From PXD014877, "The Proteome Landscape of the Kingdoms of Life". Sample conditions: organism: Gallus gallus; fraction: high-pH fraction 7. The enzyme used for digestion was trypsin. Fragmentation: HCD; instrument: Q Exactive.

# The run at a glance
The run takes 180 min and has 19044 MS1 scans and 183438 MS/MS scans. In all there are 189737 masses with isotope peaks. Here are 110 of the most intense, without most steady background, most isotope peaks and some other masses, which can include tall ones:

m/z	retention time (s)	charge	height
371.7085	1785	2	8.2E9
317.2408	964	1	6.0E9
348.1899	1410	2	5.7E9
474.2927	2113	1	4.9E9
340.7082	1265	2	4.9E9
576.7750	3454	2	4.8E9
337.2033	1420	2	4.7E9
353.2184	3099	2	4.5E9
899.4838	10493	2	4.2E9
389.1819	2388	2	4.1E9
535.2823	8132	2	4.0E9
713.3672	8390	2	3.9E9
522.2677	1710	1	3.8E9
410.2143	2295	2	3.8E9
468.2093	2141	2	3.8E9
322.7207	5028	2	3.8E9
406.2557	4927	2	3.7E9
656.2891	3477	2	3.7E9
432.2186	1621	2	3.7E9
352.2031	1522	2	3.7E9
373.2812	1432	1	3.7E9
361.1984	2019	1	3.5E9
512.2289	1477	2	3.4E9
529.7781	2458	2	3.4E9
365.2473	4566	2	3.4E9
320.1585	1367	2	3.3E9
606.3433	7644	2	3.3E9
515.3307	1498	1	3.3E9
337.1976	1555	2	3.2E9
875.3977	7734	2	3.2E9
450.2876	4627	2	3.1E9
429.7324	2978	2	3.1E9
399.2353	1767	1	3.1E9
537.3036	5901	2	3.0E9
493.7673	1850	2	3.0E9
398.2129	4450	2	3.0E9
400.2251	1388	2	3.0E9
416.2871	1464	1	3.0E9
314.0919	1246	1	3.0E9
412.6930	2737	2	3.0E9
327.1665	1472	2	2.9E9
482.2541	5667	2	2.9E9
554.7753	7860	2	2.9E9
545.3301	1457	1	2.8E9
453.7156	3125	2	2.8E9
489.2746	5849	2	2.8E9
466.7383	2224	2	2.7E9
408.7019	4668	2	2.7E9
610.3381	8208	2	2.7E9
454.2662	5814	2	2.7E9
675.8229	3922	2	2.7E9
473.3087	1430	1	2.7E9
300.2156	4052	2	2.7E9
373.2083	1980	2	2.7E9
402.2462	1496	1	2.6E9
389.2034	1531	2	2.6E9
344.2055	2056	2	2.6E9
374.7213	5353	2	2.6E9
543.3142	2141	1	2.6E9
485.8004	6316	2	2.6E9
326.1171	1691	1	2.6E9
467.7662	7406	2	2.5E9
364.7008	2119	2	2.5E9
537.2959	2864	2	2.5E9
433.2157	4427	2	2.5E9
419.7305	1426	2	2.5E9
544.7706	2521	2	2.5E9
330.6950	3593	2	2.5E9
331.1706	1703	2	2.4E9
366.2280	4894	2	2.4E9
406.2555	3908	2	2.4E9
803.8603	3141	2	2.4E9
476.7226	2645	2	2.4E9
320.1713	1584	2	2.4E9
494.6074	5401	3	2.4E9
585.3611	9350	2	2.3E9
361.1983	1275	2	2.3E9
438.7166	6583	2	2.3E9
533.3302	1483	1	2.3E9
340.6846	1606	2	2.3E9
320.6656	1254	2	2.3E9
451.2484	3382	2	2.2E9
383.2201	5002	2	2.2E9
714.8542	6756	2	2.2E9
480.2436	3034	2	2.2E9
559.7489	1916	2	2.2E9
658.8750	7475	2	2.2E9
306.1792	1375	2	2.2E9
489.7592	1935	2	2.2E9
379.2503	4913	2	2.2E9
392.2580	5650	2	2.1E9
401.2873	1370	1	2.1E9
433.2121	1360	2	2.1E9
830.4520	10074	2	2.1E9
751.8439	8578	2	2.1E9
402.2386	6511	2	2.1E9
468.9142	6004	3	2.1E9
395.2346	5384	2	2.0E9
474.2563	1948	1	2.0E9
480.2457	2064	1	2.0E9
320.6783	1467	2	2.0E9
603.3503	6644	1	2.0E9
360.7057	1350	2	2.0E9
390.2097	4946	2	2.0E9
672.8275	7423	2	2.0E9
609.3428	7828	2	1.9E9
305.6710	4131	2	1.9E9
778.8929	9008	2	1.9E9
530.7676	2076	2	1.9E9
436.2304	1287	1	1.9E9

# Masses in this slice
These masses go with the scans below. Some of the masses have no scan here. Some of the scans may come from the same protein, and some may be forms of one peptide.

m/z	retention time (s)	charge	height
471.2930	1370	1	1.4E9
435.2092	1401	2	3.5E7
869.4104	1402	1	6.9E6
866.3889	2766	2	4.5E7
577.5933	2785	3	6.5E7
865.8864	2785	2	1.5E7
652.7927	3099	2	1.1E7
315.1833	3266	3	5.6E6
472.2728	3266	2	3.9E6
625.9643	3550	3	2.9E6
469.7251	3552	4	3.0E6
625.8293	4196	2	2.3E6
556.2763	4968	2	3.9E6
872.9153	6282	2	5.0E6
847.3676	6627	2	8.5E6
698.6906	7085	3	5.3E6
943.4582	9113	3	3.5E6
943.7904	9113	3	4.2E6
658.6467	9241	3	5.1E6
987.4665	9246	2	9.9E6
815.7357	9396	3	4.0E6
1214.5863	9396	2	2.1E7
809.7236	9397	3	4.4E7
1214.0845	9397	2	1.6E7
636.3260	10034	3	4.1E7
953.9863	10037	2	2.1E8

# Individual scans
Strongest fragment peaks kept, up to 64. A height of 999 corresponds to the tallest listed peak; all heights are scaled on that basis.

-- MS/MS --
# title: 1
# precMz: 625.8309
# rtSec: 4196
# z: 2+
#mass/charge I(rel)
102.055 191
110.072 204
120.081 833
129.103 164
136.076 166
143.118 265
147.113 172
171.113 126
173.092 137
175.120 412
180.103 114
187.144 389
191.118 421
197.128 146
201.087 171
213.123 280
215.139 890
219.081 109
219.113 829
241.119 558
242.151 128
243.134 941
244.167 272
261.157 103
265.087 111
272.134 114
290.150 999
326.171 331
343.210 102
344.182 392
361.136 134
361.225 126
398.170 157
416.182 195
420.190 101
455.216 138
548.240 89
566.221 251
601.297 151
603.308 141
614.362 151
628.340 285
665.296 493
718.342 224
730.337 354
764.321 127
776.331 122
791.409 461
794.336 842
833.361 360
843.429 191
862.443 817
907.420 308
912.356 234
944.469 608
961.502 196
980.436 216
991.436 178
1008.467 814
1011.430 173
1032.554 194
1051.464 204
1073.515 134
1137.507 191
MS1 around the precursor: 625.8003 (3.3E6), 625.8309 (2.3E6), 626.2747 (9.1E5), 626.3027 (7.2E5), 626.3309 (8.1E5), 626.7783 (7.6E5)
Best hit: FAAVAYGQAQPK
Estimated confidence: near certain
Alternative assignments: none found
Fragment assignments:
- 147.113: y1 +K
- 244.167: y2 +P
- 628.340: y6
- 791.409: y7 +Y
- 862.443: y8 +A
- 961.502: y9 +V
- 1032.554: y10 +A
- 219.113: b2 +FA
- 290.150: b3 +A
- 129.103: y1-H2O
- 944.469: y9-NH3
- 272.134: b3-H2O
- 191.118: a2
- 242.151: int(AAV)
- 420.190: int(AYGQ)
- 120.081: Imm-F
- 136.076: Imm-Y

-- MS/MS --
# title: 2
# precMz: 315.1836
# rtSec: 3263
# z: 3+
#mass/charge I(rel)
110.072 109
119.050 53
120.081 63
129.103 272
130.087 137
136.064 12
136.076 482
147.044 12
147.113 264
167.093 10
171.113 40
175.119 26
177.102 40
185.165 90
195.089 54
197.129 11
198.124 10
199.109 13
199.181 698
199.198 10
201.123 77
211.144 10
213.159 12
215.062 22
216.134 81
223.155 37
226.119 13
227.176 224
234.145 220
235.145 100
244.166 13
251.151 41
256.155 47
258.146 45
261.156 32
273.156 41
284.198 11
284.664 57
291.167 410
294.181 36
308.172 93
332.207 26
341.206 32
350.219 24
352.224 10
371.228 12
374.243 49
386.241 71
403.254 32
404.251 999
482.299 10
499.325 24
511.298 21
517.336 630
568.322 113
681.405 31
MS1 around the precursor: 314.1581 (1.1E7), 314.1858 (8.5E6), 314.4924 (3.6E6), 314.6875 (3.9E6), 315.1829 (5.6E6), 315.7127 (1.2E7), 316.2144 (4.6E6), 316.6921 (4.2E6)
Best hit: YVIGHLNK
Estimated confidence: near certain
Alternative assignments: none found
Fragment assignments:
- 147.113: y1 +K
- 261.156: y2 +N
- 374.243: y3 +L
- 511.298: y4 +H
- 256.155: y4^2
- 568.322: y5 +G
- 284.664: y5^2
- 681.405: y6 +I
- 341.206: y6^2
- 129.103: y1-H2O
- 130.087: y1-NH3
- 235.145: a2
- 308.172: int(IGH)
- 110.072: Imm-H
- 136.076: Imm-Y

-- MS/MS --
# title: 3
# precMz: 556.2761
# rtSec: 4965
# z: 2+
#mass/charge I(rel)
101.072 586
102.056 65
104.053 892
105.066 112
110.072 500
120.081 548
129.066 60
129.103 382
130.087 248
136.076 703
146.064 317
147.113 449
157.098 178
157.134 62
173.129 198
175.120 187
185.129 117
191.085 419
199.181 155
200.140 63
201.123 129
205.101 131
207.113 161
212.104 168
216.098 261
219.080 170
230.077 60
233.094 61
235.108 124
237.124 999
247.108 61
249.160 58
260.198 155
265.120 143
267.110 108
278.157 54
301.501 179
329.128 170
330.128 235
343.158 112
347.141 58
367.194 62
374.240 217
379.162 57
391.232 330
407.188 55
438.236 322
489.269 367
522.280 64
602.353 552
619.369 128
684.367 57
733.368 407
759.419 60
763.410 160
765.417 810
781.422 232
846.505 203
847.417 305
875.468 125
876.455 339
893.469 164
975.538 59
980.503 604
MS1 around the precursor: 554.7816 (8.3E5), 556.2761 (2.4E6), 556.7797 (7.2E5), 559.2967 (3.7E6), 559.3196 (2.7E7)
Best hit: MSQYLDNLK
Estimated confidence: near certain
Alternative assignments: none found
Fragment assignments:
- 147.113: y1 +K
- 260.198: y2 +L
- 374.240: y3 +N
- 489.269: y4 +D
- 602.353: y5 +L
- 765.417: y6 +Y
- 893.469: y7 +Q
- 980.503: y8 +S
- 219.080: b2 +MS
- 347.141: b3 +Q
- 129.103: y1-H2O
- 130.087: y1-NH3
- 875.468: y7-H2O
- 876.455: y7-NH3
- 438.236: y7-H2O^2
- 329.128: b3-H2O
- 191.085: a2
- 216.098: int(SQ)
- 230.077: int(DN)
- 379.162: int(SQY)
- 101.072: Imm-Q
- 104.053: Imm-M
- 136.076: Imm-Y

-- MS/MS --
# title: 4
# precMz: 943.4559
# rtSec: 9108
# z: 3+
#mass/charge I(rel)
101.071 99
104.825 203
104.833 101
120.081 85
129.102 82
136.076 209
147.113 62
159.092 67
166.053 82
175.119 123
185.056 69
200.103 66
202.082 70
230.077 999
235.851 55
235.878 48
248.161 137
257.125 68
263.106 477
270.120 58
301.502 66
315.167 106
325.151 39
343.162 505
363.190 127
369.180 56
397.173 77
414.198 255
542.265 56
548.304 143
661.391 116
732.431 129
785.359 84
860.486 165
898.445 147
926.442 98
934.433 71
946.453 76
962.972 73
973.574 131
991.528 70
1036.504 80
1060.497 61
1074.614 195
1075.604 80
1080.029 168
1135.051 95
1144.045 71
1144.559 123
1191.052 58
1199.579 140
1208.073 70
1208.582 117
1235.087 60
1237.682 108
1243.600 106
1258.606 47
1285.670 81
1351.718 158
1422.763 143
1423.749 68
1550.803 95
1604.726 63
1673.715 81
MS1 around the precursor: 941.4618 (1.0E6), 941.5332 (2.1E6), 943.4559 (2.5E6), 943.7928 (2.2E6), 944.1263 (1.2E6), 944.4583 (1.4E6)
Best hit: DNLAQQSFNMEQANYTIQALK[Carbamidomethyl]DTK
Estimated confidence: very likely
Alternative assignments: none found
Fragment assignments:
- 147.113: y1 +K
- 248.161: y2 +T
- 363.190: y3 +D
- 548.304: y4 +K[Carbamidomethyl]
- 661.391: y5 +L
- 732.431: y6 +A
- 860.486: y7 +Q
- 973.574: y8 +I
- 1074.614: y9 +T
- 1237.682: y10 +Y
- 1351.718: y11 +N
- 1422.763: y12 +A
- 1550.803: y13 +Q
- 962.972: y16^2 +NME
- 1036.504: y17^2 +F
- 1080.029: y18^2 +S
- 1144.045: y19^2 +Q
- 1208.073: y20^2 +Q
- 1243.600: y21^2 +A
- 230.077: b2 +DN
- 343.162: b3 +L
- 414.198: b4 +A
- 542.265: b5 +Q
- 129.102: y1-H2O
- 1135.051: y19-H2O^2
- 1199.579: y20-NH3^2
- 1235.087: y21-NH3^2
- 325.151: b3-H2O
- 397.173: b4-NH3
- 202.082: a2
- 315.167: a3
- 200.103: int(AQ)
- 257.125: int(QQ)
- 101.071: Imm-Q
- 120.081: Imm-F
- 136.076: Imm-Y
- 1208.582: y20^2 iso1

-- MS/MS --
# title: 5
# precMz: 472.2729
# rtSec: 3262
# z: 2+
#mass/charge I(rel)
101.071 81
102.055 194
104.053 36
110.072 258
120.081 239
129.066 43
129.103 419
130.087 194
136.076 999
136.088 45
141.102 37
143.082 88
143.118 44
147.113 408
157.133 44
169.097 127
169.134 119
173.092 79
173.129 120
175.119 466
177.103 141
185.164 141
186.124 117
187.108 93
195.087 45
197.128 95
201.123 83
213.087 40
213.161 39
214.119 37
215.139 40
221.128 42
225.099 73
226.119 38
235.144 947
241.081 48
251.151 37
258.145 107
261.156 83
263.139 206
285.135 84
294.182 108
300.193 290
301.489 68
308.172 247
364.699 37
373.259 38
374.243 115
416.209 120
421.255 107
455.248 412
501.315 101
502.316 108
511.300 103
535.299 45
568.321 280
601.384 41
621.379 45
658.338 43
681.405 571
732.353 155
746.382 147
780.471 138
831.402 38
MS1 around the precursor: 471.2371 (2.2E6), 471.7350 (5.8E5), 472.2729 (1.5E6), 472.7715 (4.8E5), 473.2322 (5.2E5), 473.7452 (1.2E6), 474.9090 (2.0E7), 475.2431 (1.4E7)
The same neutral mass as scan 2, at another charge and at about the same time. The peaks in common include that scan's y1, y2, y3, y4, y5 and y6.
Best hit: YVIGHLNK
Estimated confidence: near certain
Alternative assignments: none found
Fragment assignments:
- 147.113: y1 +K
- 261.156: y2 +N
- 374.243: y3 +L
- 511.300: y4 +H
- 568.321: y5 +G
- 681.405: y6 +I
- 780.471: y7 +V
- 263.139: b2 +YV
- 129.103: y1-H2O
- 130.087: y1-NH3
- 235.144: a2
- 185.164: int(VI-CO)
- 195.087: int(GH)
- 213.161: int(VI)
- 251.151: int(HL)
- 308.172: int(IGH)
- 421.255: int(IGHL)
- 110.072: Imm-H
- 136.076: Imm-Y

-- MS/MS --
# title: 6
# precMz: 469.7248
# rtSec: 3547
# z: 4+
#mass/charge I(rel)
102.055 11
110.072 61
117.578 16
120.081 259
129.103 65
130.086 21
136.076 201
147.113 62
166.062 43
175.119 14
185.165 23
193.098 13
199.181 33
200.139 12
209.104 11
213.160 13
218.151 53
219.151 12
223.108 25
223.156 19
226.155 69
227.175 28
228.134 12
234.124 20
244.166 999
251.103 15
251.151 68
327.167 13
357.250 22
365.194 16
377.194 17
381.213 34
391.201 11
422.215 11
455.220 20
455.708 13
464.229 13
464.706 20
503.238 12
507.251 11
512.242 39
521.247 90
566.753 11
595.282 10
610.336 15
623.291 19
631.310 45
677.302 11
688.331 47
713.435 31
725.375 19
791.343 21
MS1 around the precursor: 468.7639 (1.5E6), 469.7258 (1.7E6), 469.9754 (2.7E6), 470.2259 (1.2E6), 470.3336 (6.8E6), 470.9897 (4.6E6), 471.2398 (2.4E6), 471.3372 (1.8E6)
Best hit: IHNGPPHSSNFGYSYAK
Estimated confidence: near certain
Alternative assignments: none found
Fragment assignments:
- 147.113: y1 +K
- 218.151: y2 +A
- 381.213: y3 +Y
- 631.310: y5 +YS
- 688.331: y6 +G
- 251.151: b2 +IH
- 365.194: b3 +N
- 422.215: b4 +G
- 377.194: b7^2 +PPH
- 464.229: b9^2 +SS
- 521.247: b10^2 +N
- 623.291: b12^2 +FG
- 129.103: y1-H2O
- 130.086: y1-NH3
- 200.139: y2-H2O
- 455.220: b9-H2O^2
- 455.708: b9-NH3^2
- 512.242: b10-H2O^2
- 223.156: a2
- 223.108: int(YS-CO)
- 251.103: int(YS)
- 110.072: Imm-H
- 120.081: Imm-F
- 136.076: Imm-Y

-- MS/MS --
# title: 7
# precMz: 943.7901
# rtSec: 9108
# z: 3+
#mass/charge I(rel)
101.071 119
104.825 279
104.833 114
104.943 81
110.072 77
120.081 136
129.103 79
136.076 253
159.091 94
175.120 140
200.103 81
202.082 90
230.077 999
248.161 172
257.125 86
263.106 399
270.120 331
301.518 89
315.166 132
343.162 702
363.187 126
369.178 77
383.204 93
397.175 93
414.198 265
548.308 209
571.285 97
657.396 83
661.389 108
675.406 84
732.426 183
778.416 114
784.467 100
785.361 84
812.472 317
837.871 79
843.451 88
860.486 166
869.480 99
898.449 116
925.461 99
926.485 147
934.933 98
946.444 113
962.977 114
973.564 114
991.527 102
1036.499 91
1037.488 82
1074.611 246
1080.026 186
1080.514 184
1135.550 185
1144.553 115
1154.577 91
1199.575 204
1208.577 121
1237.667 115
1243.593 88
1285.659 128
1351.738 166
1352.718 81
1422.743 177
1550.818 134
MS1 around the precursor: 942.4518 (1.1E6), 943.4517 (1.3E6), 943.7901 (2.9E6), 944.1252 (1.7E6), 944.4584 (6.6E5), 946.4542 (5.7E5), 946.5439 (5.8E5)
Best hit: unassigned

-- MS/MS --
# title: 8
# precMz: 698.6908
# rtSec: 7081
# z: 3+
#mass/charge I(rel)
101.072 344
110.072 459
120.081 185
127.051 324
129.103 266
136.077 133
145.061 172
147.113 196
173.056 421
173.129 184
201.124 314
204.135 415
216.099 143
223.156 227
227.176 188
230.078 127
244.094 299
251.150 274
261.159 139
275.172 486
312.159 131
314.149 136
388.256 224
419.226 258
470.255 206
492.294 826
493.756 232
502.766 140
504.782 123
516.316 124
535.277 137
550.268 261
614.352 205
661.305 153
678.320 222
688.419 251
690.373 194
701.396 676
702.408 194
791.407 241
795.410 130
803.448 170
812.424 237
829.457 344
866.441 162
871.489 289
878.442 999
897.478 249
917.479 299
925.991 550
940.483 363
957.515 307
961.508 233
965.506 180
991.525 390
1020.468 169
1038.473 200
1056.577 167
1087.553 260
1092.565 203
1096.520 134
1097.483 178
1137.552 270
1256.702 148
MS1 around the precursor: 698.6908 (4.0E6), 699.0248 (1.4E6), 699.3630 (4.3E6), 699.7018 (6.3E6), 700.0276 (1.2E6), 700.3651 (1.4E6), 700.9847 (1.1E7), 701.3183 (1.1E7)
Best hit: GDAGGETLHSLVQQGQQIAGK
Estimated confidence: near certain
Alternative assignments: none found
Fragment assignments:
- 147.113: y1 +K
- 204.135: y2 +G
- 275.172: y3 +A
- 388.256: y4 +I
- 516.316: y5 +Q
- 701.396: y7 +GQ
- 829.457: y8 +Q
- 957.515: y9 +Q
- 1056.577: y10 +V
- 1256.702: y12 +SL
- 897.478: y17^2
- 925.991: y18^2 +G
- 961.508: y19^2 +A
- 173.056: b2 +GD
- 244.094: b3 +A
- 1137.552: b12
- 129.103: y1-H2O
- 812.424: y8-NH3
- 940.483: y9-NH3
- 917.479: y18-NH3^2
- 1020.468: b11-H2O
- 145.061: a2
- 216.099: a3
- 173.129: int(SL-CO)
- 201.124: int(SL)
- 314.149: int(QQG)
- 101.072: Imm-Q
- 110.072: Imm-H
Apparently also in the isolation window: HILQPVDNSTISLQMGTNK [z=3] - b2 251.150, y2 261.159, y4 419.226, b4 492.294, y5 550.268, b6 688.419, y7 791.407, b7 803.448, y8 878.442, y9 991.525

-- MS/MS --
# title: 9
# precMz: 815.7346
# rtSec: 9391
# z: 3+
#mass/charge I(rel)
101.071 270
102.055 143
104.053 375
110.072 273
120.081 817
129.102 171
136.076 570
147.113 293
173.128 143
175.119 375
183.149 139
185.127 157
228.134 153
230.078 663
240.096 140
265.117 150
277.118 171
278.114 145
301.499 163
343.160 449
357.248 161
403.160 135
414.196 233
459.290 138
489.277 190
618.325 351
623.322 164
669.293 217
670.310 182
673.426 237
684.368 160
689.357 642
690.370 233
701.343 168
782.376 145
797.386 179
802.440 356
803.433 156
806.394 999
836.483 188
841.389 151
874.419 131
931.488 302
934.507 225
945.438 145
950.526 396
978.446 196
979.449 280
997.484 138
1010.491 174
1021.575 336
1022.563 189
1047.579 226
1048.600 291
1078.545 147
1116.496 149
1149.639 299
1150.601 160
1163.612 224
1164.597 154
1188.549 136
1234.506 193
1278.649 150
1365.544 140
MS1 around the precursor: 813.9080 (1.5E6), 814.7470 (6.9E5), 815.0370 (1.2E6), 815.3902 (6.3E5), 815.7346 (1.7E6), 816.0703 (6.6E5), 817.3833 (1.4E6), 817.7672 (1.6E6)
Best hit: DNLAQQSFNM[Oxidation]EQANYTIQALK selected as M+2
Estimated confidence: very likely
Alternative assignments: none found
Fragment assignments:
- 147.113: y1 +K
- 459.290: y4 +QAL
- 673.426: y6 +TI
- 836.483: y7 +Y
- 950.526: y8 +N
- 1021.575: y9 +A
- 1149.639: y10 +Q
- 1278.649: y11 +E
- 230.078: b2 +DN
- 343.160: b3 +L
- 414.196: b4 +A
- 670.310: b6 +QQ
- 129.102: y1-H2O
- 101.071: Imm-Q
- 102.055: Imm-E
- 104.053: Imm-M
- 120.081: Imm-F
- 136.076: Imm-Y

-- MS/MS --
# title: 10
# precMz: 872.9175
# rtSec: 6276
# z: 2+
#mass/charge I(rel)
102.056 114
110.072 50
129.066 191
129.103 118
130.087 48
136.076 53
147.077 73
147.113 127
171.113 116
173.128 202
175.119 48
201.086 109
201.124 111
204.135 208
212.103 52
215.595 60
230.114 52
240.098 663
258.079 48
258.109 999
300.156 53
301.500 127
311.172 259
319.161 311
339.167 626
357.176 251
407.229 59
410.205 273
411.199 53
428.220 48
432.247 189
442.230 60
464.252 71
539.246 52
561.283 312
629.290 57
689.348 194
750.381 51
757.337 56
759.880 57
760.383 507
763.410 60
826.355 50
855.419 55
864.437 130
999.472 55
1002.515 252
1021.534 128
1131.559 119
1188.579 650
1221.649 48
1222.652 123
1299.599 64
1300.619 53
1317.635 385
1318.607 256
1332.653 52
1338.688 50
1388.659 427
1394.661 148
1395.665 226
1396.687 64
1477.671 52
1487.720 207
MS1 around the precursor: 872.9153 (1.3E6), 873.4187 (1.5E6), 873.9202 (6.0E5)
Best hit: EQVAEGEEIAQEIDGK
Estimated confidence: near certain
Alternative assignments: none found
Fragment assignments:
- 147.113: y1 +K
- 204.135: y2 +G
- 319.161: y3 +D
- 432.247: y4 +I
- 561.283: y5 +E
- 689.348: y6 +Q
- 760.383: y7 +A
- 1002.515: y9 +EI
- 1131.559: y10 +E
- 1188.579: y11 +G
- 1317.635: y12 +E
- 1388.659: y13 +A
- 1487.720: y14 +V
- 258.109: b2 +EQ
- 357.176: b3 +V
- 428.220: b4 +A
- 129.103: y1-H2O
- 130.087: y1-NH3
- 1299.599: y12-H2O
- 240.098: b2-H2O
- 339.167: b3-H2O
- 410.205: b4-H2O
- 539.246: b5-H2O
- 102.056: a1
- 230.114: a2
- 171.113: int(VA)
- 201.086: int(AE)
- 300.156: int(VAE)
- 442.230: int(EIAQ)

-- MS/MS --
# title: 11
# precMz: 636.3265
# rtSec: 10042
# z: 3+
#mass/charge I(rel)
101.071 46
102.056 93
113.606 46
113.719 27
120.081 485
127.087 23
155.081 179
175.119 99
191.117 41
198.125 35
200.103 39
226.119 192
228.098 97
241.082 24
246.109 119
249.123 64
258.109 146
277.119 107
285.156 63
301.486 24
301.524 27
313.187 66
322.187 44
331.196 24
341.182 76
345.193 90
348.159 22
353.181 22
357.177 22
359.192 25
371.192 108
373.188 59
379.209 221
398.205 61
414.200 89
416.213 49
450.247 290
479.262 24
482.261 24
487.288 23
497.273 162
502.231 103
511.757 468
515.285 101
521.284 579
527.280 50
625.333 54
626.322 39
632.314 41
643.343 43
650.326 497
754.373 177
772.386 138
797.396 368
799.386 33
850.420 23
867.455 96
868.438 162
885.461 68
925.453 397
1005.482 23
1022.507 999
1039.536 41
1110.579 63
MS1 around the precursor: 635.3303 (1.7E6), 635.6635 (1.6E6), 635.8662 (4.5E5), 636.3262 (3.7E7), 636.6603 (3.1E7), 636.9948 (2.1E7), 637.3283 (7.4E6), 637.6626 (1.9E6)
Best hit: SGTIGVQELPGAFEAAGFR
Estimated confidence: near certain
Alternative assignments: none found
Fragment assignments:
- 175.119: y1 +R
- 322.187: y2 +F
- 379.209: y3 +G
- 450.247: y4 +A
- 521.284: y5 +A
- 650.326: y6 +E
- 797.396: y7 +F
- 868.438: y8 +A
- 925.453: y9 +G
- 1022.507: y10 +P
- 511.757: y10^2
- 246.109: b3 +SGT
- 359.192: b4 +I
- 416.213: b5 +G
- 515.285: b6 +V
- 643.343: b7 +Q
- 772.386: b8 +E
- 885.461: b9 +L
- 1039.536: b11 +PG
- 1110.579: b12 +A
- 632.314: y6-H2O
- 850.420: y8-H2O
- 1005.482: y10-NH3
- 228.098: b3-H2O
- 341.182: b4-H2O
- 398.205: b5-H2O
- 497.273: b6-H2O
- 625.333: b7-H2O
- 626.322: b7-NH3
- 754.373: b8-H2O
- 867.455: b9-H2O
- 331.196: a4
- 487.288: a6
- 127.087: int(PG-CO)
- 155.081: int(PG)
- 200.103: int(AAG)
- 226.119: int(PGA)
- 249.123: int(FE-CO)
- 258.109: int(QE)
- 277.119: int(FE)
- 285.156: int(GVQ)
- 353.181: int(QEL-H2O)
- 357.177: int(VQE)
- 371.192: int(QEL)
- 373.188: int(PGAF)
- 414.200: int(GVQE)
- 502.231: int(PGAFE)
- 101.071: Imm-Q
- 102.056: Imm-E
- 120.081: Imm-F

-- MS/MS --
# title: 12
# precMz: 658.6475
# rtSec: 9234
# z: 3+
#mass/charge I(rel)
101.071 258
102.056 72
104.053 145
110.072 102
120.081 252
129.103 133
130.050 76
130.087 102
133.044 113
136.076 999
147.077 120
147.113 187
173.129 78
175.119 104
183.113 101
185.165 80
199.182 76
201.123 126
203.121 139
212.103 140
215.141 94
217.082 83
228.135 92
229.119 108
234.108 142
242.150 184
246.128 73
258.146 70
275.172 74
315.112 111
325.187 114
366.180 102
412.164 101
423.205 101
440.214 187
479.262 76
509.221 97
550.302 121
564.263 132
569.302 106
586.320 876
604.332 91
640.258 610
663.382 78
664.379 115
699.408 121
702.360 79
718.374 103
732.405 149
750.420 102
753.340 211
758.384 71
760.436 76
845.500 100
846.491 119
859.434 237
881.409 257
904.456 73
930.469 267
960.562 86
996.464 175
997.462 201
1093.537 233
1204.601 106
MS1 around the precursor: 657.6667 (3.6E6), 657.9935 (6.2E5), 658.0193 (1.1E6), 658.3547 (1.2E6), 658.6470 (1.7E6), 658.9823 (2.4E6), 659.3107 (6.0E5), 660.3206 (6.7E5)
Best hit: C[Carbamidomethyl]GPPPMIQYAC[Carbamidomethyl]IPNLDK
Estimated confidence: near certain
Alternative assignments: none found
Fragment assignments:
- 147.113: y1 +K
- 586.320: y5
- 699.408: y6 +I
- 859.434: y7 +C[Carbamidomethyl]
- 930.469: y8 +A
- 1093.537: y9 +Y
- 315.112: b3 +C[Carbamidomethyl]GP
- 412.164: b4 +P
- 509.221: b5 +P
- 640.258: b6 +M
- 753.340: b7 +I
- 881.409: b8 +Q
- 129.103: y1-H2O
- 130.087: y1-NH3
- 569.302: y5-NH3
- 133.044: a1
- 201.123: int(LD-CO)
- 212.103: int(PN)
- 228.135: int(NL)
- 229.119: int(LD)
- 242.150: int(IQ)
- 325.187: int(IPN)
- 423.205: int(PPPM)
- 440.214: int(PNLD)
- 101.071: Imm-Q
- 104.053: Imm-M
- 136.076: Imm-Y

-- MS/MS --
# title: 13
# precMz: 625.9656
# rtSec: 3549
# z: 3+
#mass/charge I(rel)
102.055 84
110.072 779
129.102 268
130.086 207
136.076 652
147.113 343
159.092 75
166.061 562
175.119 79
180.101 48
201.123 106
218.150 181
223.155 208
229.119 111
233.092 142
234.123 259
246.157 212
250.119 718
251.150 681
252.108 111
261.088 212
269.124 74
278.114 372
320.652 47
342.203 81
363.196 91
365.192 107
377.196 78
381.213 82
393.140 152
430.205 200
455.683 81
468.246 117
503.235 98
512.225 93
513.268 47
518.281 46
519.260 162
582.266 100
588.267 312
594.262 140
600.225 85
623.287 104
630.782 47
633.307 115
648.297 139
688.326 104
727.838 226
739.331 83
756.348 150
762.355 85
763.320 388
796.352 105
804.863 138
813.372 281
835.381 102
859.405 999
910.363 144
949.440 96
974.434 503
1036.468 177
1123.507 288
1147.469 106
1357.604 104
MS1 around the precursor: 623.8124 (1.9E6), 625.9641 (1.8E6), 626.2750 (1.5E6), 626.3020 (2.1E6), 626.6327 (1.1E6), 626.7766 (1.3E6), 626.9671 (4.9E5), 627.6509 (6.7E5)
Same neutral mass as scan 6, in a different charge state and at about the same time. Recurring here: that scan's b2, b3, b7^2, b12^2, y1, y2, y3 and y6.
Best hit: IHNGPPHSSNFGYSYAK
Estimated confidence: near certain
Alternative assignments: none found
Fragment assignments:
- 147.113: y1 +K
- 218.150: y2 +A
- 381.213: y3 +Y
- 468.246: y4 +S
- 688.326: y6 +GY
- 949.440: y8 +NF
- 1036.468: y9 +S
- 1123.507: y10 +S
- 630.782: y11^2 +H
- 1357.604: y12 +P
- 727.838: y13^2 +P
- 756.348: y14^2 +G
- 813.372: y15^2 +N
- 588.267: y16^3 +H
- 251.150: b2 +IH
- 365.192: b3 +N
- 519.260: b5 +GP
- 377.196: b7^2 +PH
- 623.287: b12^2
- 129.102: y1-H2O
- 130.086: y1-NH3
- 201.123: y2-NH3
- 804.863: y15-NH3^2
- 739.331: b14-H2O^2
- 223.155: a2
- 252.108: int(HN)
- 269.124: int(NGP)
- 110.072: Imm-H
- 136.076: Imm-Y

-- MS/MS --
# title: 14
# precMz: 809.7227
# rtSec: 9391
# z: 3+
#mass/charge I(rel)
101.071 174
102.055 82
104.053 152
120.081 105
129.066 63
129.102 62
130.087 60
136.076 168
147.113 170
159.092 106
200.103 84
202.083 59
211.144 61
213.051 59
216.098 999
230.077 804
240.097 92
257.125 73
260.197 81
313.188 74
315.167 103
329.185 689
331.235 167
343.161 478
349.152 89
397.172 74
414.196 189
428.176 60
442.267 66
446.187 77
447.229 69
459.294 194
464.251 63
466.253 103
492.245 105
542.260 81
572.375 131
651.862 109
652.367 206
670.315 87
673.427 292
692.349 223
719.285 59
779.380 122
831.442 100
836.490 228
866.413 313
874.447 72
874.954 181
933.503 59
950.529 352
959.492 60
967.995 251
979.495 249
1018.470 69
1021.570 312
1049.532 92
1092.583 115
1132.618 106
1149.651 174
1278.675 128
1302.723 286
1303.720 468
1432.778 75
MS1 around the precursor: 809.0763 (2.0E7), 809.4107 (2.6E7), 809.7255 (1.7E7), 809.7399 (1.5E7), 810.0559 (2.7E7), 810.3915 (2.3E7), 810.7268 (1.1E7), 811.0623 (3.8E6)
Against scan 4, the neutral mass is about 401.20 Da lighter. Shared peaks include that scan's b2, b3, b4, b5 and y1. Moved by the same mass: that scan's y5 to 260.197 (y2 here), y6 to 331.235 (y3 here), y7 to 459.294 (y4 here), y8 to 572.375 (y5 here), y9 to 673.427 (y6 here).
Best hit: DNLAQQSFNMEQANYTIQALK
Estimated confidence: near certain
Alternative assignments: none found
Fragment assignments:
- 147.113: y1 +K
- 260.197: y2 +L
- 331.235: y3 +A
- 459.294: y4 +Q
- 572.375: y5 +I
- 673.427: y6 +T
- 836.490: y7 +Y
- 950.529: y8 +N
- 1021.570: y9 +A
- 1278.675: y11 +EQ
- 230.077: b2 +DN
- 343.161: b3 +L
- 414.196: b4 +A
- 542.260: b5 +Q
- 670.315: b6 +Q
- 1018.470: b9 +SFN
- 129.102: y1-H2O
- 130.087: y1-NH3
- 442.267: y4-NH3
- 933.503: y8-NH3
- 213.051: b2-NH3
- 397.172: b4-NH3
- 202.083: a2
- 315.167: a3
- 200.103: int(AQ)
- 257.125: int(QQ)
- 313.188: int(LAQ)
- 349.152: int(SFN)
- 101.071: Imm-Q
- 102.055: Imm-E
- 104.053: Imm-M
- 120.081: Imm-F
- 136.076: Imm-Y
Apparently also in the isolation window: TNLYWSGTAEPLLLSSPEHPGR [z=3] - b2 216.098, b3 329.185, y4 466.253, b4 492.245, y6 692.349, y7 779.380, y8 866.413, y9 979.495, y10 1092.583, y12 1302.723

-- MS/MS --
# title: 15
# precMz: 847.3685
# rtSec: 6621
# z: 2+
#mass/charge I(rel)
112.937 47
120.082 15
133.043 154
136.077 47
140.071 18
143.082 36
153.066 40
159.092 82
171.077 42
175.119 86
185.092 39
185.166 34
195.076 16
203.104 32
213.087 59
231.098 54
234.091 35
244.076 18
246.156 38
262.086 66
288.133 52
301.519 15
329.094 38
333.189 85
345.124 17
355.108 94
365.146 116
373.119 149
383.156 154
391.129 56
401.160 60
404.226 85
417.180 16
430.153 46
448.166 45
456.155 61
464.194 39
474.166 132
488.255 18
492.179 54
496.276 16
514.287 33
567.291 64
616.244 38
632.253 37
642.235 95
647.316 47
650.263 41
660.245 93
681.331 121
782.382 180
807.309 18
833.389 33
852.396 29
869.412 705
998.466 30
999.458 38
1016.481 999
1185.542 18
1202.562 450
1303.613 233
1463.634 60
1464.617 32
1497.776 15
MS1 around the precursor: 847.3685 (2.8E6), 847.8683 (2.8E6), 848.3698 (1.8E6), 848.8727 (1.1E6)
Best hit: ETC[Carbamidomethyl]TWFSTNYASAR
Estimated confidence: near certain
Alternative assignments: none found
Fragment assignments:
- 175.119: y1 +R
- 246.156: y2 +A
- 333.189: y3 +S
- 404.226: y4 +A
- 567.291: y5 +Y
- 681.331: y6 +N
- 782.382: y7 +T
- 869.412: y8 +S
- 1016.481: y9 +F
- 1202.562: y10 +W
- 1303.613: y11 +T
- 1463.634: y12 +C[Carbamidomethyl]
- 231.098: b2 +ET
- 391.129: b3 +C[Carbamidomethyl]
- 492.179: b4 +T
- 998.466: y9-H2O
- 999.458: y9-NH3
- 1185.542: y10-NH3
- 213.087: b2-H2O
- 373.119: b3-H2O
- 474.166: b4-H2O
- 660.245: b5-H2O
- 807.309: b6-H2O
- 203.104: a2
- 234.091: int(TC[Carbamidomethyl]-CO)
- 244.076: int(TC[Carbamidomethyl]-H2O)
- 262.086: int(TC[Carbamidomethyl])
- 288.133: int(TW)
- 430.153: int(C[Carbamidomethyl]TW-H2O)
- 448.166: int(C[Carbamidomethyl]TW)
- 120.082: Imm-F
- 133.043: Imm-C(cam)
- 136.077: Imm-Y
- 159.092: Imm-W

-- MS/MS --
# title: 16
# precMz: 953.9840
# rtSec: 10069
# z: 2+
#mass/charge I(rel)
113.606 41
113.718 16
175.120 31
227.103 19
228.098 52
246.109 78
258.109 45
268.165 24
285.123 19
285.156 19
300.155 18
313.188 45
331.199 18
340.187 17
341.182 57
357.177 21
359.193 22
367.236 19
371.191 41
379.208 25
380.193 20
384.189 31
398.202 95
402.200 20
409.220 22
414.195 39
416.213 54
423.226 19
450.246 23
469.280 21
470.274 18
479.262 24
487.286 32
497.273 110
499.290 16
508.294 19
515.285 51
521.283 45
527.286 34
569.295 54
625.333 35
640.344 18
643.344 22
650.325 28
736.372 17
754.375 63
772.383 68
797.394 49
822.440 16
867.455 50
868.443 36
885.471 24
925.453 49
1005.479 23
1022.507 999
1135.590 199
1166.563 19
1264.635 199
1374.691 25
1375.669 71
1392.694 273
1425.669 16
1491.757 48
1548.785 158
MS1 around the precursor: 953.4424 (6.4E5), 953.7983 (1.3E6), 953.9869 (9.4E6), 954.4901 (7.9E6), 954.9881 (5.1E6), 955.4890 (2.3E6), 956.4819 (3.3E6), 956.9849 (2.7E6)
Same neutral mass as scan 11, at another charge and at about the same time. Recurring here: scan 11's y1, y3, y4, y5, y6, y7, y9 and y10.
Best hit: SGTIGVQELPGAFEAAGFR
Estimated confidence: near certain
Alternative assignments: none found
Fragment assignments:
- 175.120: y1 +R
- 379.208: y3 +GF
- 450.246: y4 +A
- 521.283: y5 +A
- 650.325: y6 +E
- 797.394: y7 +F
- 925.453: y9 +GA
- 1022.507: y10 +P
- 1135.590: y11 +L
- 1264.635: y12 +E
- 1392.694: y13 +Q
- 1491.757: y14 +V
- 1548.785: y15 +G
- 246.109: b3 +SGT
- 359.193: b4 +I
- 416.213: b5 +G
- 515.285: b6 +V
- 643.344: b7 +Q
- 772.383: b8 +E
- 885.471: b9 +L
- 1005.479: y10-NH3
- 1374.691: y13-H2O
- 1375.669: y13-NH3
- 822.440: y16-H2O^2
- 228.098: b3-H2O
- 341.182: b4-H2O
- 398.202: b5-H2O
- 497.273: b6-H2O
- 625.333: b7-H2O
- 754.375: b8-H2O
- 867.455: b9-H2O
- 331.199: a4
- 487.286: a6
- 258.109: int(QE)
- 268.165: int(LPG)
- 285.156: int(GVQ)
- 340.187: int(ELP)
- 357.177: int(VQE)
- 371.191: int(QEL)

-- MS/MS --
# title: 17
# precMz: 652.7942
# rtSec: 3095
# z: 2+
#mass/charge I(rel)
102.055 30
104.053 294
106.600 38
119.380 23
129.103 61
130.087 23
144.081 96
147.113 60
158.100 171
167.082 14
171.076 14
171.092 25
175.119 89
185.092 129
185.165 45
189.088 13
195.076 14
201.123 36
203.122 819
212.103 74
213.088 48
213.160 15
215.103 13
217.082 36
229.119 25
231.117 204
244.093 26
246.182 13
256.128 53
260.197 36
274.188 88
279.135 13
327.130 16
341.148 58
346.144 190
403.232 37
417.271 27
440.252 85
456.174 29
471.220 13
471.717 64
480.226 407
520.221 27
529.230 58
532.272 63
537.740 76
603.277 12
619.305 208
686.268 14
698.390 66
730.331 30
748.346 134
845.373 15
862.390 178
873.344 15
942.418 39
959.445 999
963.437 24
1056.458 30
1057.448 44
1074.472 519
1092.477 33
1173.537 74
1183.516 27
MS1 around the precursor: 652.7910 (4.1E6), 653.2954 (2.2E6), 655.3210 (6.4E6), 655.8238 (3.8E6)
Best hit: MVDPNESEEVR
Estimated confidence: near certain
Alternative assignments: none found
Fragment assignments:
- 175.119: y1 +R
- 274.188: y2 +V
- 403.232: y3 +E
- 532.272: y4 +E
- 619.305: y5 +S
- 748.346: y6 +E
- 862.390: y7 +N
- 959.445: y8 +P
- 480.226: y8^2
- 1074.472: y9 +D
- 537.740: y9^2
- 1173.537: y10 +V
- 231.117: b2 +MV
- 346.144: b3 +D
- 730.331: y6-H2O
- 845.373: y7-NH3
- 942.418: y8-NH3
- 471.220: y8-H2O^2
- 471.717: y8-NH3^2
- 1056.458: y9-H2O
- 1057.448: y9-NH3
- 529.230: y9-NH3^2
- 203.122: a2
- 185.092: int(DP-CO)
- 189.088: int(ES-CO)
- 201.123: int(EV-CO)
- 212.103: int(PN)
- 213.088: int(DP)
- 215.103: int(VD)
- 217.082: int(ES)
- 229.119: int(EV)
- 244.093: int(NE)
- 327.130: int(DPN)
- 341.148: int(PNE)
- 456.174: int(DPNE)
- 686.268: int(PNESEE)
- 102.055: Imm-E
- 104.053: Imm-M

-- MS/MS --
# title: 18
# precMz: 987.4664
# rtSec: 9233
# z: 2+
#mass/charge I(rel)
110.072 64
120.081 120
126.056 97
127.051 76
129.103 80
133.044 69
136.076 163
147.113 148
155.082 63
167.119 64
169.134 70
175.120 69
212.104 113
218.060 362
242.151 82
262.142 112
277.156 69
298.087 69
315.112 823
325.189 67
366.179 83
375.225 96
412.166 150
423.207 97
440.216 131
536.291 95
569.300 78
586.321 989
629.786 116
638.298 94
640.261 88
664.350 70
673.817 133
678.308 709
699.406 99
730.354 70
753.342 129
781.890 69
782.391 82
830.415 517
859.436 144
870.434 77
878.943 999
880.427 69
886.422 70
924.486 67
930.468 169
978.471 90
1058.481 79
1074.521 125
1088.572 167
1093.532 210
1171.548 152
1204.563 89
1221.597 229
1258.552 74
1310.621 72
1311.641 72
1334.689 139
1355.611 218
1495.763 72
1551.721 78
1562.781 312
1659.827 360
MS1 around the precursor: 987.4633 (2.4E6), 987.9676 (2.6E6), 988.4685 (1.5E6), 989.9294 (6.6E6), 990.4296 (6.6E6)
Same neutral mass as scan 12, at another charge and at about the same time. The peaks in common include scan 12's b6, b7, y1, y5, y6, y7, y8 and y9.
Best hit: C[Carbamidomethyl]GPPPMIQYAC[Carbamidomethyl]IPNLDK
Estimated confidence: near certain
Alternative assignments: none found
Fragment assignments:
- 147.113: y1 +K
- 262.142: y2 +D
- 375.225: y3 +L
- 586.321: y5 +PN
- 699.406: y6 +I
- 859.436: y7 +C[Carbamidomethyl]
- 930.468: y8 +A
- 1093.532: y9 +Y
- 1221.597: y10 +Q
- 1334.689: y11 +I
- 1562.781: y13 +PM
- 781.890: y13^2
- 1659.827: y14 +P
- 830.415: y14^2
- 878.943: y15^2 +P
- 218.060: b2 +C[Carbamidomethyl]G
- 315.112: b3 +P
- 412.166: b4 +P
- 640.261: b6 +PM
- 753.342: b7 +I
- 129.103: y1-H2O
- 569.300: y5-NH3
- 1204.563: y10-NH3
- 870.434: y15-NH3^2
- 133.044: a1
- 978.471: prec-H2O^2
- 155.082: int(GP)
- 212.104: int(PN)
- 242.151: int(IQ)
- 325.189: int(IPN)
- 423.207: int(PPPM)
- 440.216: int(PNLD)
- 536.291: int(PPPMI)
- 664.350: int(PPPMIQ)
- 136.076: Imm-Y
- 782.391: y13^2 iso1

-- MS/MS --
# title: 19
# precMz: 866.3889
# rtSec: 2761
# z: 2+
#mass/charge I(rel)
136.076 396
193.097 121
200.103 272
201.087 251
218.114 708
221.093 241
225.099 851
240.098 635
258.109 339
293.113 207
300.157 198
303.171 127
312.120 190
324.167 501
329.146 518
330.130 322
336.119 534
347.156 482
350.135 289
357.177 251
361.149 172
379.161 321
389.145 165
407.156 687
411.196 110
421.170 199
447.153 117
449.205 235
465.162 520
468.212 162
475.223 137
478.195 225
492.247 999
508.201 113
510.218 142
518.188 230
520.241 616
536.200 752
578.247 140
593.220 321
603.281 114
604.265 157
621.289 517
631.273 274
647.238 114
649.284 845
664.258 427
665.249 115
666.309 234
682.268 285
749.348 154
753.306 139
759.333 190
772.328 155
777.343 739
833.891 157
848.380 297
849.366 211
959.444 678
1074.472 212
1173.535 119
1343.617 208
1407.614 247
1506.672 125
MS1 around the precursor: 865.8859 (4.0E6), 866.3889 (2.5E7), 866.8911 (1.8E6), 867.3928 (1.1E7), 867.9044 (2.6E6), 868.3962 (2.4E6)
Best hit: SHVSM[Oxidation]VDPNESEEVR selected as M+1
Estimated confidence: very likely
Alternative assignments: none found
Fragment assignments:
- 959.444: y8
- 1074.472: y9 +D
- 1173.535: y10 +V
- 1407.614: y12 +SM[Oxidation]
- 1506.672: y13 +V
- 225.099: b2 +SH
- 324.167: b3 +V
- 411.196: b4 +S
- 772.328: b7 +M[Oxidation]VD
- 1343.617: y12-CH4SO
- 833.891: prec-CH4SO^2

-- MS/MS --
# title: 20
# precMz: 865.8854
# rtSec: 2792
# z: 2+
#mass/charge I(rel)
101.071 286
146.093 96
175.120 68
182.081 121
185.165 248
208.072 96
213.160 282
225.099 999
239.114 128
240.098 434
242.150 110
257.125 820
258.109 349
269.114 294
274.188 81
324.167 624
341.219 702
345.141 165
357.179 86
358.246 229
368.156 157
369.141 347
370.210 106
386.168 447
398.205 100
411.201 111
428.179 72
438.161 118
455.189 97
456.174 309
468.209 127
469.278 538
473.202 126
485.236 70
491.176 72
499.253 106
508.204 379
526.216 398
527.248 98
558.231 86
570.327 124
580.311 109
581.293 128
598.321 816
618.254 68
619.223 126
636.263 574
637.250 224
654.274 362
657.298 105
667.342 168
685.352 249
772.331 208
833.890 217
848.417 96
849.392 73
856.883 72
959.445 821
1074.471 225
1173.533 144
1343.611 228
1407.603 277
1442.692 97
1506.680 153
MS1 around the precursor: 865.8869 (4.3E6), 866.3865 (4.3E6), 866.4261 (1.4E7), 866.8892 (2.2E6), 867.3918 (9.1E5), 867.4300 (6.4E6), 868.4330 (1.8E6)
Against scan 17, this peptide measures about 426.18 Da heavier. Shared peaks include that scan's y1, y2, y8, y9 and y10. Moved by the same mass: that scan's b2 to 657.298 (b6 here), b3 to 772.331 (b7 here).
Best hit: SHVSM[Oxidation]VDPNESEEVR
Estimated confidence: near certain
Alternative assignments: none found
Fragment assignments:
- 175.120: y1 +R
- 274.188: y2 +V
- 959.445: y8
- 1074.471: y9 +D
- 1173.533: y10 +V
- 1407.603: y12 +SM[Oxidation]
- 1506.680: y13 +V
- 225.099: b2 +SH
- 324.167: b3 +V
- 411.201: b4 +S
- 558.231: b5 +M[Oxidation]
- 657.298: b6 +V
- 772.331: b7 +D
- 1343.611: y12-CH4SO
- 833.890: prec-CH4SO^2
- 856.883: prec-H2O^2
- 428.179: int(PNES)
- 456.174: int(DPNE)

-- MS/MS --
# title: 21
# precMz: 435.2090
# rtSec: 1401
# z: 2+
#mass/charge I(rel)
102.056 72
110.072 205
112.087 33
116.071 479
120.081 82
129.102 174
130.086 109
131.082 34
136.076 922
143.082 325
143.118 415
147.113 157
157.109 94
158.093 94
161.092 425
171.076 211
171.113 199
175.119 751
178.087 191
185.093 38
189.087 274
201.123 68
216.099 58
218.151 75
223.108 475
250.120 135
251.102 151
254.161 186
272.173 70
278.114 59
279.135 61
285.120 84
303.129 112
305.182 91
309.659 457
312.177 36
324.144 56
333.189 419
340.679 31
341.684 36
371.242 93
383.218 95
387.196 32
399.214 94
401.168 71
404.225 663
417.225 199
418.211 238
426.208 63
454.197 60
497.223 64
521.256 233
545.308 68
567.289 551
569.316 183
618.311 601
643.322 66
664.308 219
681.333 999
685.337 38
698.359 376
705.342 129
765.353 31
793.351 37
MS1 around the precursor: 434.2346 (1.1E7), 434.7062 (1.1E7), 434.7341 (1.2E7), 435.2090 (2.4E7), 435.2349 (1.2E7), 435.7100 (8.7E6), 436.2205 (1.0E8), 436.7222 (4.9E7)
Relative to scan 15, this peptide measures about 824.32 Da lighter. Recurring here: that scan's y1, y3, y4, y5 and y6.
Best hit: STNYASAR
Estimated confidence: near certain
Alternative assignments: none found
Fragment assignments:
- 175.119: y1 +R
- 333.189: y3 +SA
- 404.225: y4 +A
- 567.289: y5 +Y
- 681.333: y6 +N
- 189.087: b2 +ST
- 303.129: b3 +N
- 157.109: y1-H2O
- 158.093: y1-NH3
- 387.196: y4-NH3
- 664.308: y6-NH3
- 765.353: y7-NH3
- 171.076: b2-H2O
- 285.120: b3-H2O
- 161.092: a2
- 426.208: prec-H2O^2
- 216.099: int(TN)
- 250.120: int(NY-CO)
- 278.114: int(NY)
- 112.087: Imm-R-NH3
- 136.076: Imm-Y

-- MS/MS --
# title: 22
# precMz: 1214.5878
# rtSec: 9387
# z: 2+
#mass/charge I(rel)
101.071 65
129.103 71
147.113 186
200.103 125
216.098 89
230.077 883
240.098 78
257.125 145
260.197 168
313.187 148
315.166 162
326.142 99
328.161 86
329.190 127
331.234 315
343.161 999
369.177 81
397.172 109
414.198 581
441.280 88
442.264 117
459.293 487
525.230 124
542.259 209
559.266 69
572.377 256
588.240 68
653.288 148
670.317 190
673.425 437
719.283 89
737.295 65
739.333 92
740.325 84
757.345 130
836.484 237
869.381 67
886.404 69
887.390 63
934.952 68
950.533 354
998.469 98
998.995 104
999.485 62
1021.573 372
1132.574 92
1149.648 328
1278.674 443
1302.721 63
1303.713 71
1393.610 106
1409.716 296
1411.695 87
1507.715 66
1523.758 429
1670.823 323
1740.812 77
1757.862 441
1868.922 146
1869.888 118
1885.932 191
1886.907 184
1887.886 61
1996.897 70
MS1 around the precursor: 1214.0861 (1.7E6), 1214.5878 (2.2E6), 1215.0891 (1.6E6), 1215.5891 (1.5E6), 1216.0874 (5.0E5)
Best hit: DNLAQQSFNMEQANYTIQALK selected as M+1
Estimated confidence: near certain
Alternative assignments: none found
Fragment assignments:
- 147.113: y1 +K
- 260.197: y2 +L
- 331.234: y3 +A
- 459.293: y4 +Q
- 572.377: y5 +I
- 673.425: y6 +T
- 836.484: y7 +Y
- 950.533: y8 +N
- 1021.573: y9 +A
- 1278.674: y11 +EQ
- 1409.716: y12 +M
- 1523.758: y13 +N
- 1670.823: y14 +F
- 1757.862: y15 +S
- 1885.932: y16 +Q
- 230.077: b2 +DN
- 343.161: b3 +L
- 414.198: b4 +A
- 542.259: b5 +Q
- 670.317: b6 +Q
- 757.345: b7 +S
- 129.103: y1-H2O
- 441.280: y4-H2O
- 442.264: y4-NH3
- 1740.812: y15-NH3
- 934.952: y16-NH3^2
- 397.172: b4-NH3
- 525.230: b5-NH3
- 653.288: b6-NH3
- 739.333: b7-H2O
- 740.325: b7-NH3
- 886.404: b8-H2O
- 887.390: b8-NH3
- 315.166: a3
- 200.103: int(AQ)
- 216.098: int(QS)
- 257.125: int(QQ)
- 313.187: int(LAQ)
- 328.161: int(AQQ)
- 101.071: Imm-Q

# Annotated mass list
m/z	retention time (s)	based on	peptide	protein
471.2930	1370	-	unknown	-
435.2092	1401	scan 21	STNYASAR	TSTA3
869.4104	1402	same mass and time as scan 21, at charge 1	STNYASAR	TSTA3
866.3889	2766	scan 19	SHVSM[Oxidation]VDPNESEEVR selected as M+1	Calpain small subunit (O42134)
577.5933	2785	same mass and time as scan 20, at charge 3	SHVSM[Oxidation]VDPNESEEVR	Calpain small subunit (O42134)
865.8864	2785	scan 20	SHVSM[Oxidation]VDPNESEEVR	Calpain small subunit (O42134)
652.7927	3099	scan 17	MVDPNESEEVR	Calpain small subunit (O42134)
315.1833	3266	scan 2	YVIGHLNK	ARHGAP35
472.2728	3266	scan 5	YVIGHLNK	ARHGAP35
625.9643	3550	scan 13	IHNGPPHSSNFGYSYAK	TSTA3
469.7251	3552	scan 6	IHNGPPHSSNFGYSYAK	TSTA3
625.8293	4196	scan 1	FAAVAYGQAQPK	ARHGAP35
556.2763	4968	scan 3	MSQYLDNLK	A4GALT
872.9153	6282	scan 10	EQVAEGEEIAQEIDGK	ARHGAP35
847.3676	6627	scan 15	ETC[Carbamidomethyl]TWFSTNYASAR	TSTA3
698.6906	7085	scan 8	GDAGGETLHSLVQQGQQIAGK	ARHGAP35
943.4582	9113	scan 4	DNLAQQSFNMEQANYTIQALK[Carbamidomethyl]DTK	CHMP5
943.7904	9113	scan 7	unknown	-
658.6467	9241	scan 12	C[Carbamidomethyl]GPPPMIQYAC[Carbamidomethyl]IPNLDK	A4GALT
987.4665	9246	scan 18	C[Carbamidomethyl]GPPPMIQYAC[Carbamidomethyl]IPNLDK	A4GALT
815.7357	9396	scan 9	DNLAQQSFNM[Oxidation]EQANYTIQALK selected as M+2	CHMP5
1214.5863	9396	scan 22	DNLAQQSFNMEQANYTIQALK selected as M+1	CHMP5
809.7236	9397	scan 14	DNLAQQSFNMEQANYTIQALK	CHMP5
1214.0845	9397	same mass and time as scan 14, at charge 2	DNLAQQSFNMEQANYTIQALK	CHMP5
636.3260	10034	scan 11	SGTIGVQELPGAFEAAGFR	Calpain small subunit (O42134)
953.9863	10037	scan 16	SGTIGVQELPGAFEAAGFR	Calpain small subunit (O42134)

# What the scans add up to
- Scans 1, 2, 5, 8 and 10: 4 peptides of Rho GTPase-activating protein 35 (ARHGAP35, A0A8V0Y423). These scans cover residues 822-842, 1016-1043 and 1486-1493 of its 1613 residues.
- Scans 3, 12 and 18: 2 peptides of NADH-cytochrome b5 reductase 3 (A4GALT, A0A8V0YHD4). These scans cover residues 233-241 and 380-396 of its 407 residues.
- Scans 4, 9, 14 and 22: 2 peptides of Charged multivesicular body protein 5 (CHMP5, E1BSI4). These scans cover residues 80-103 of its 219 residues.
- Scans 6, 13, 15 and 21: 3 peptides of GDP-L-fucose synthase (TSTA3, A0A8V0XUH8). These scans cover residues 133-149 and 337-350 of its 351 residues.
- Scans 11, 16, 17, 19 and 20: 3 peptides of Calpain small subunit (O42134). These scans cover residues 31-45 and 132-150 of its 214 residues.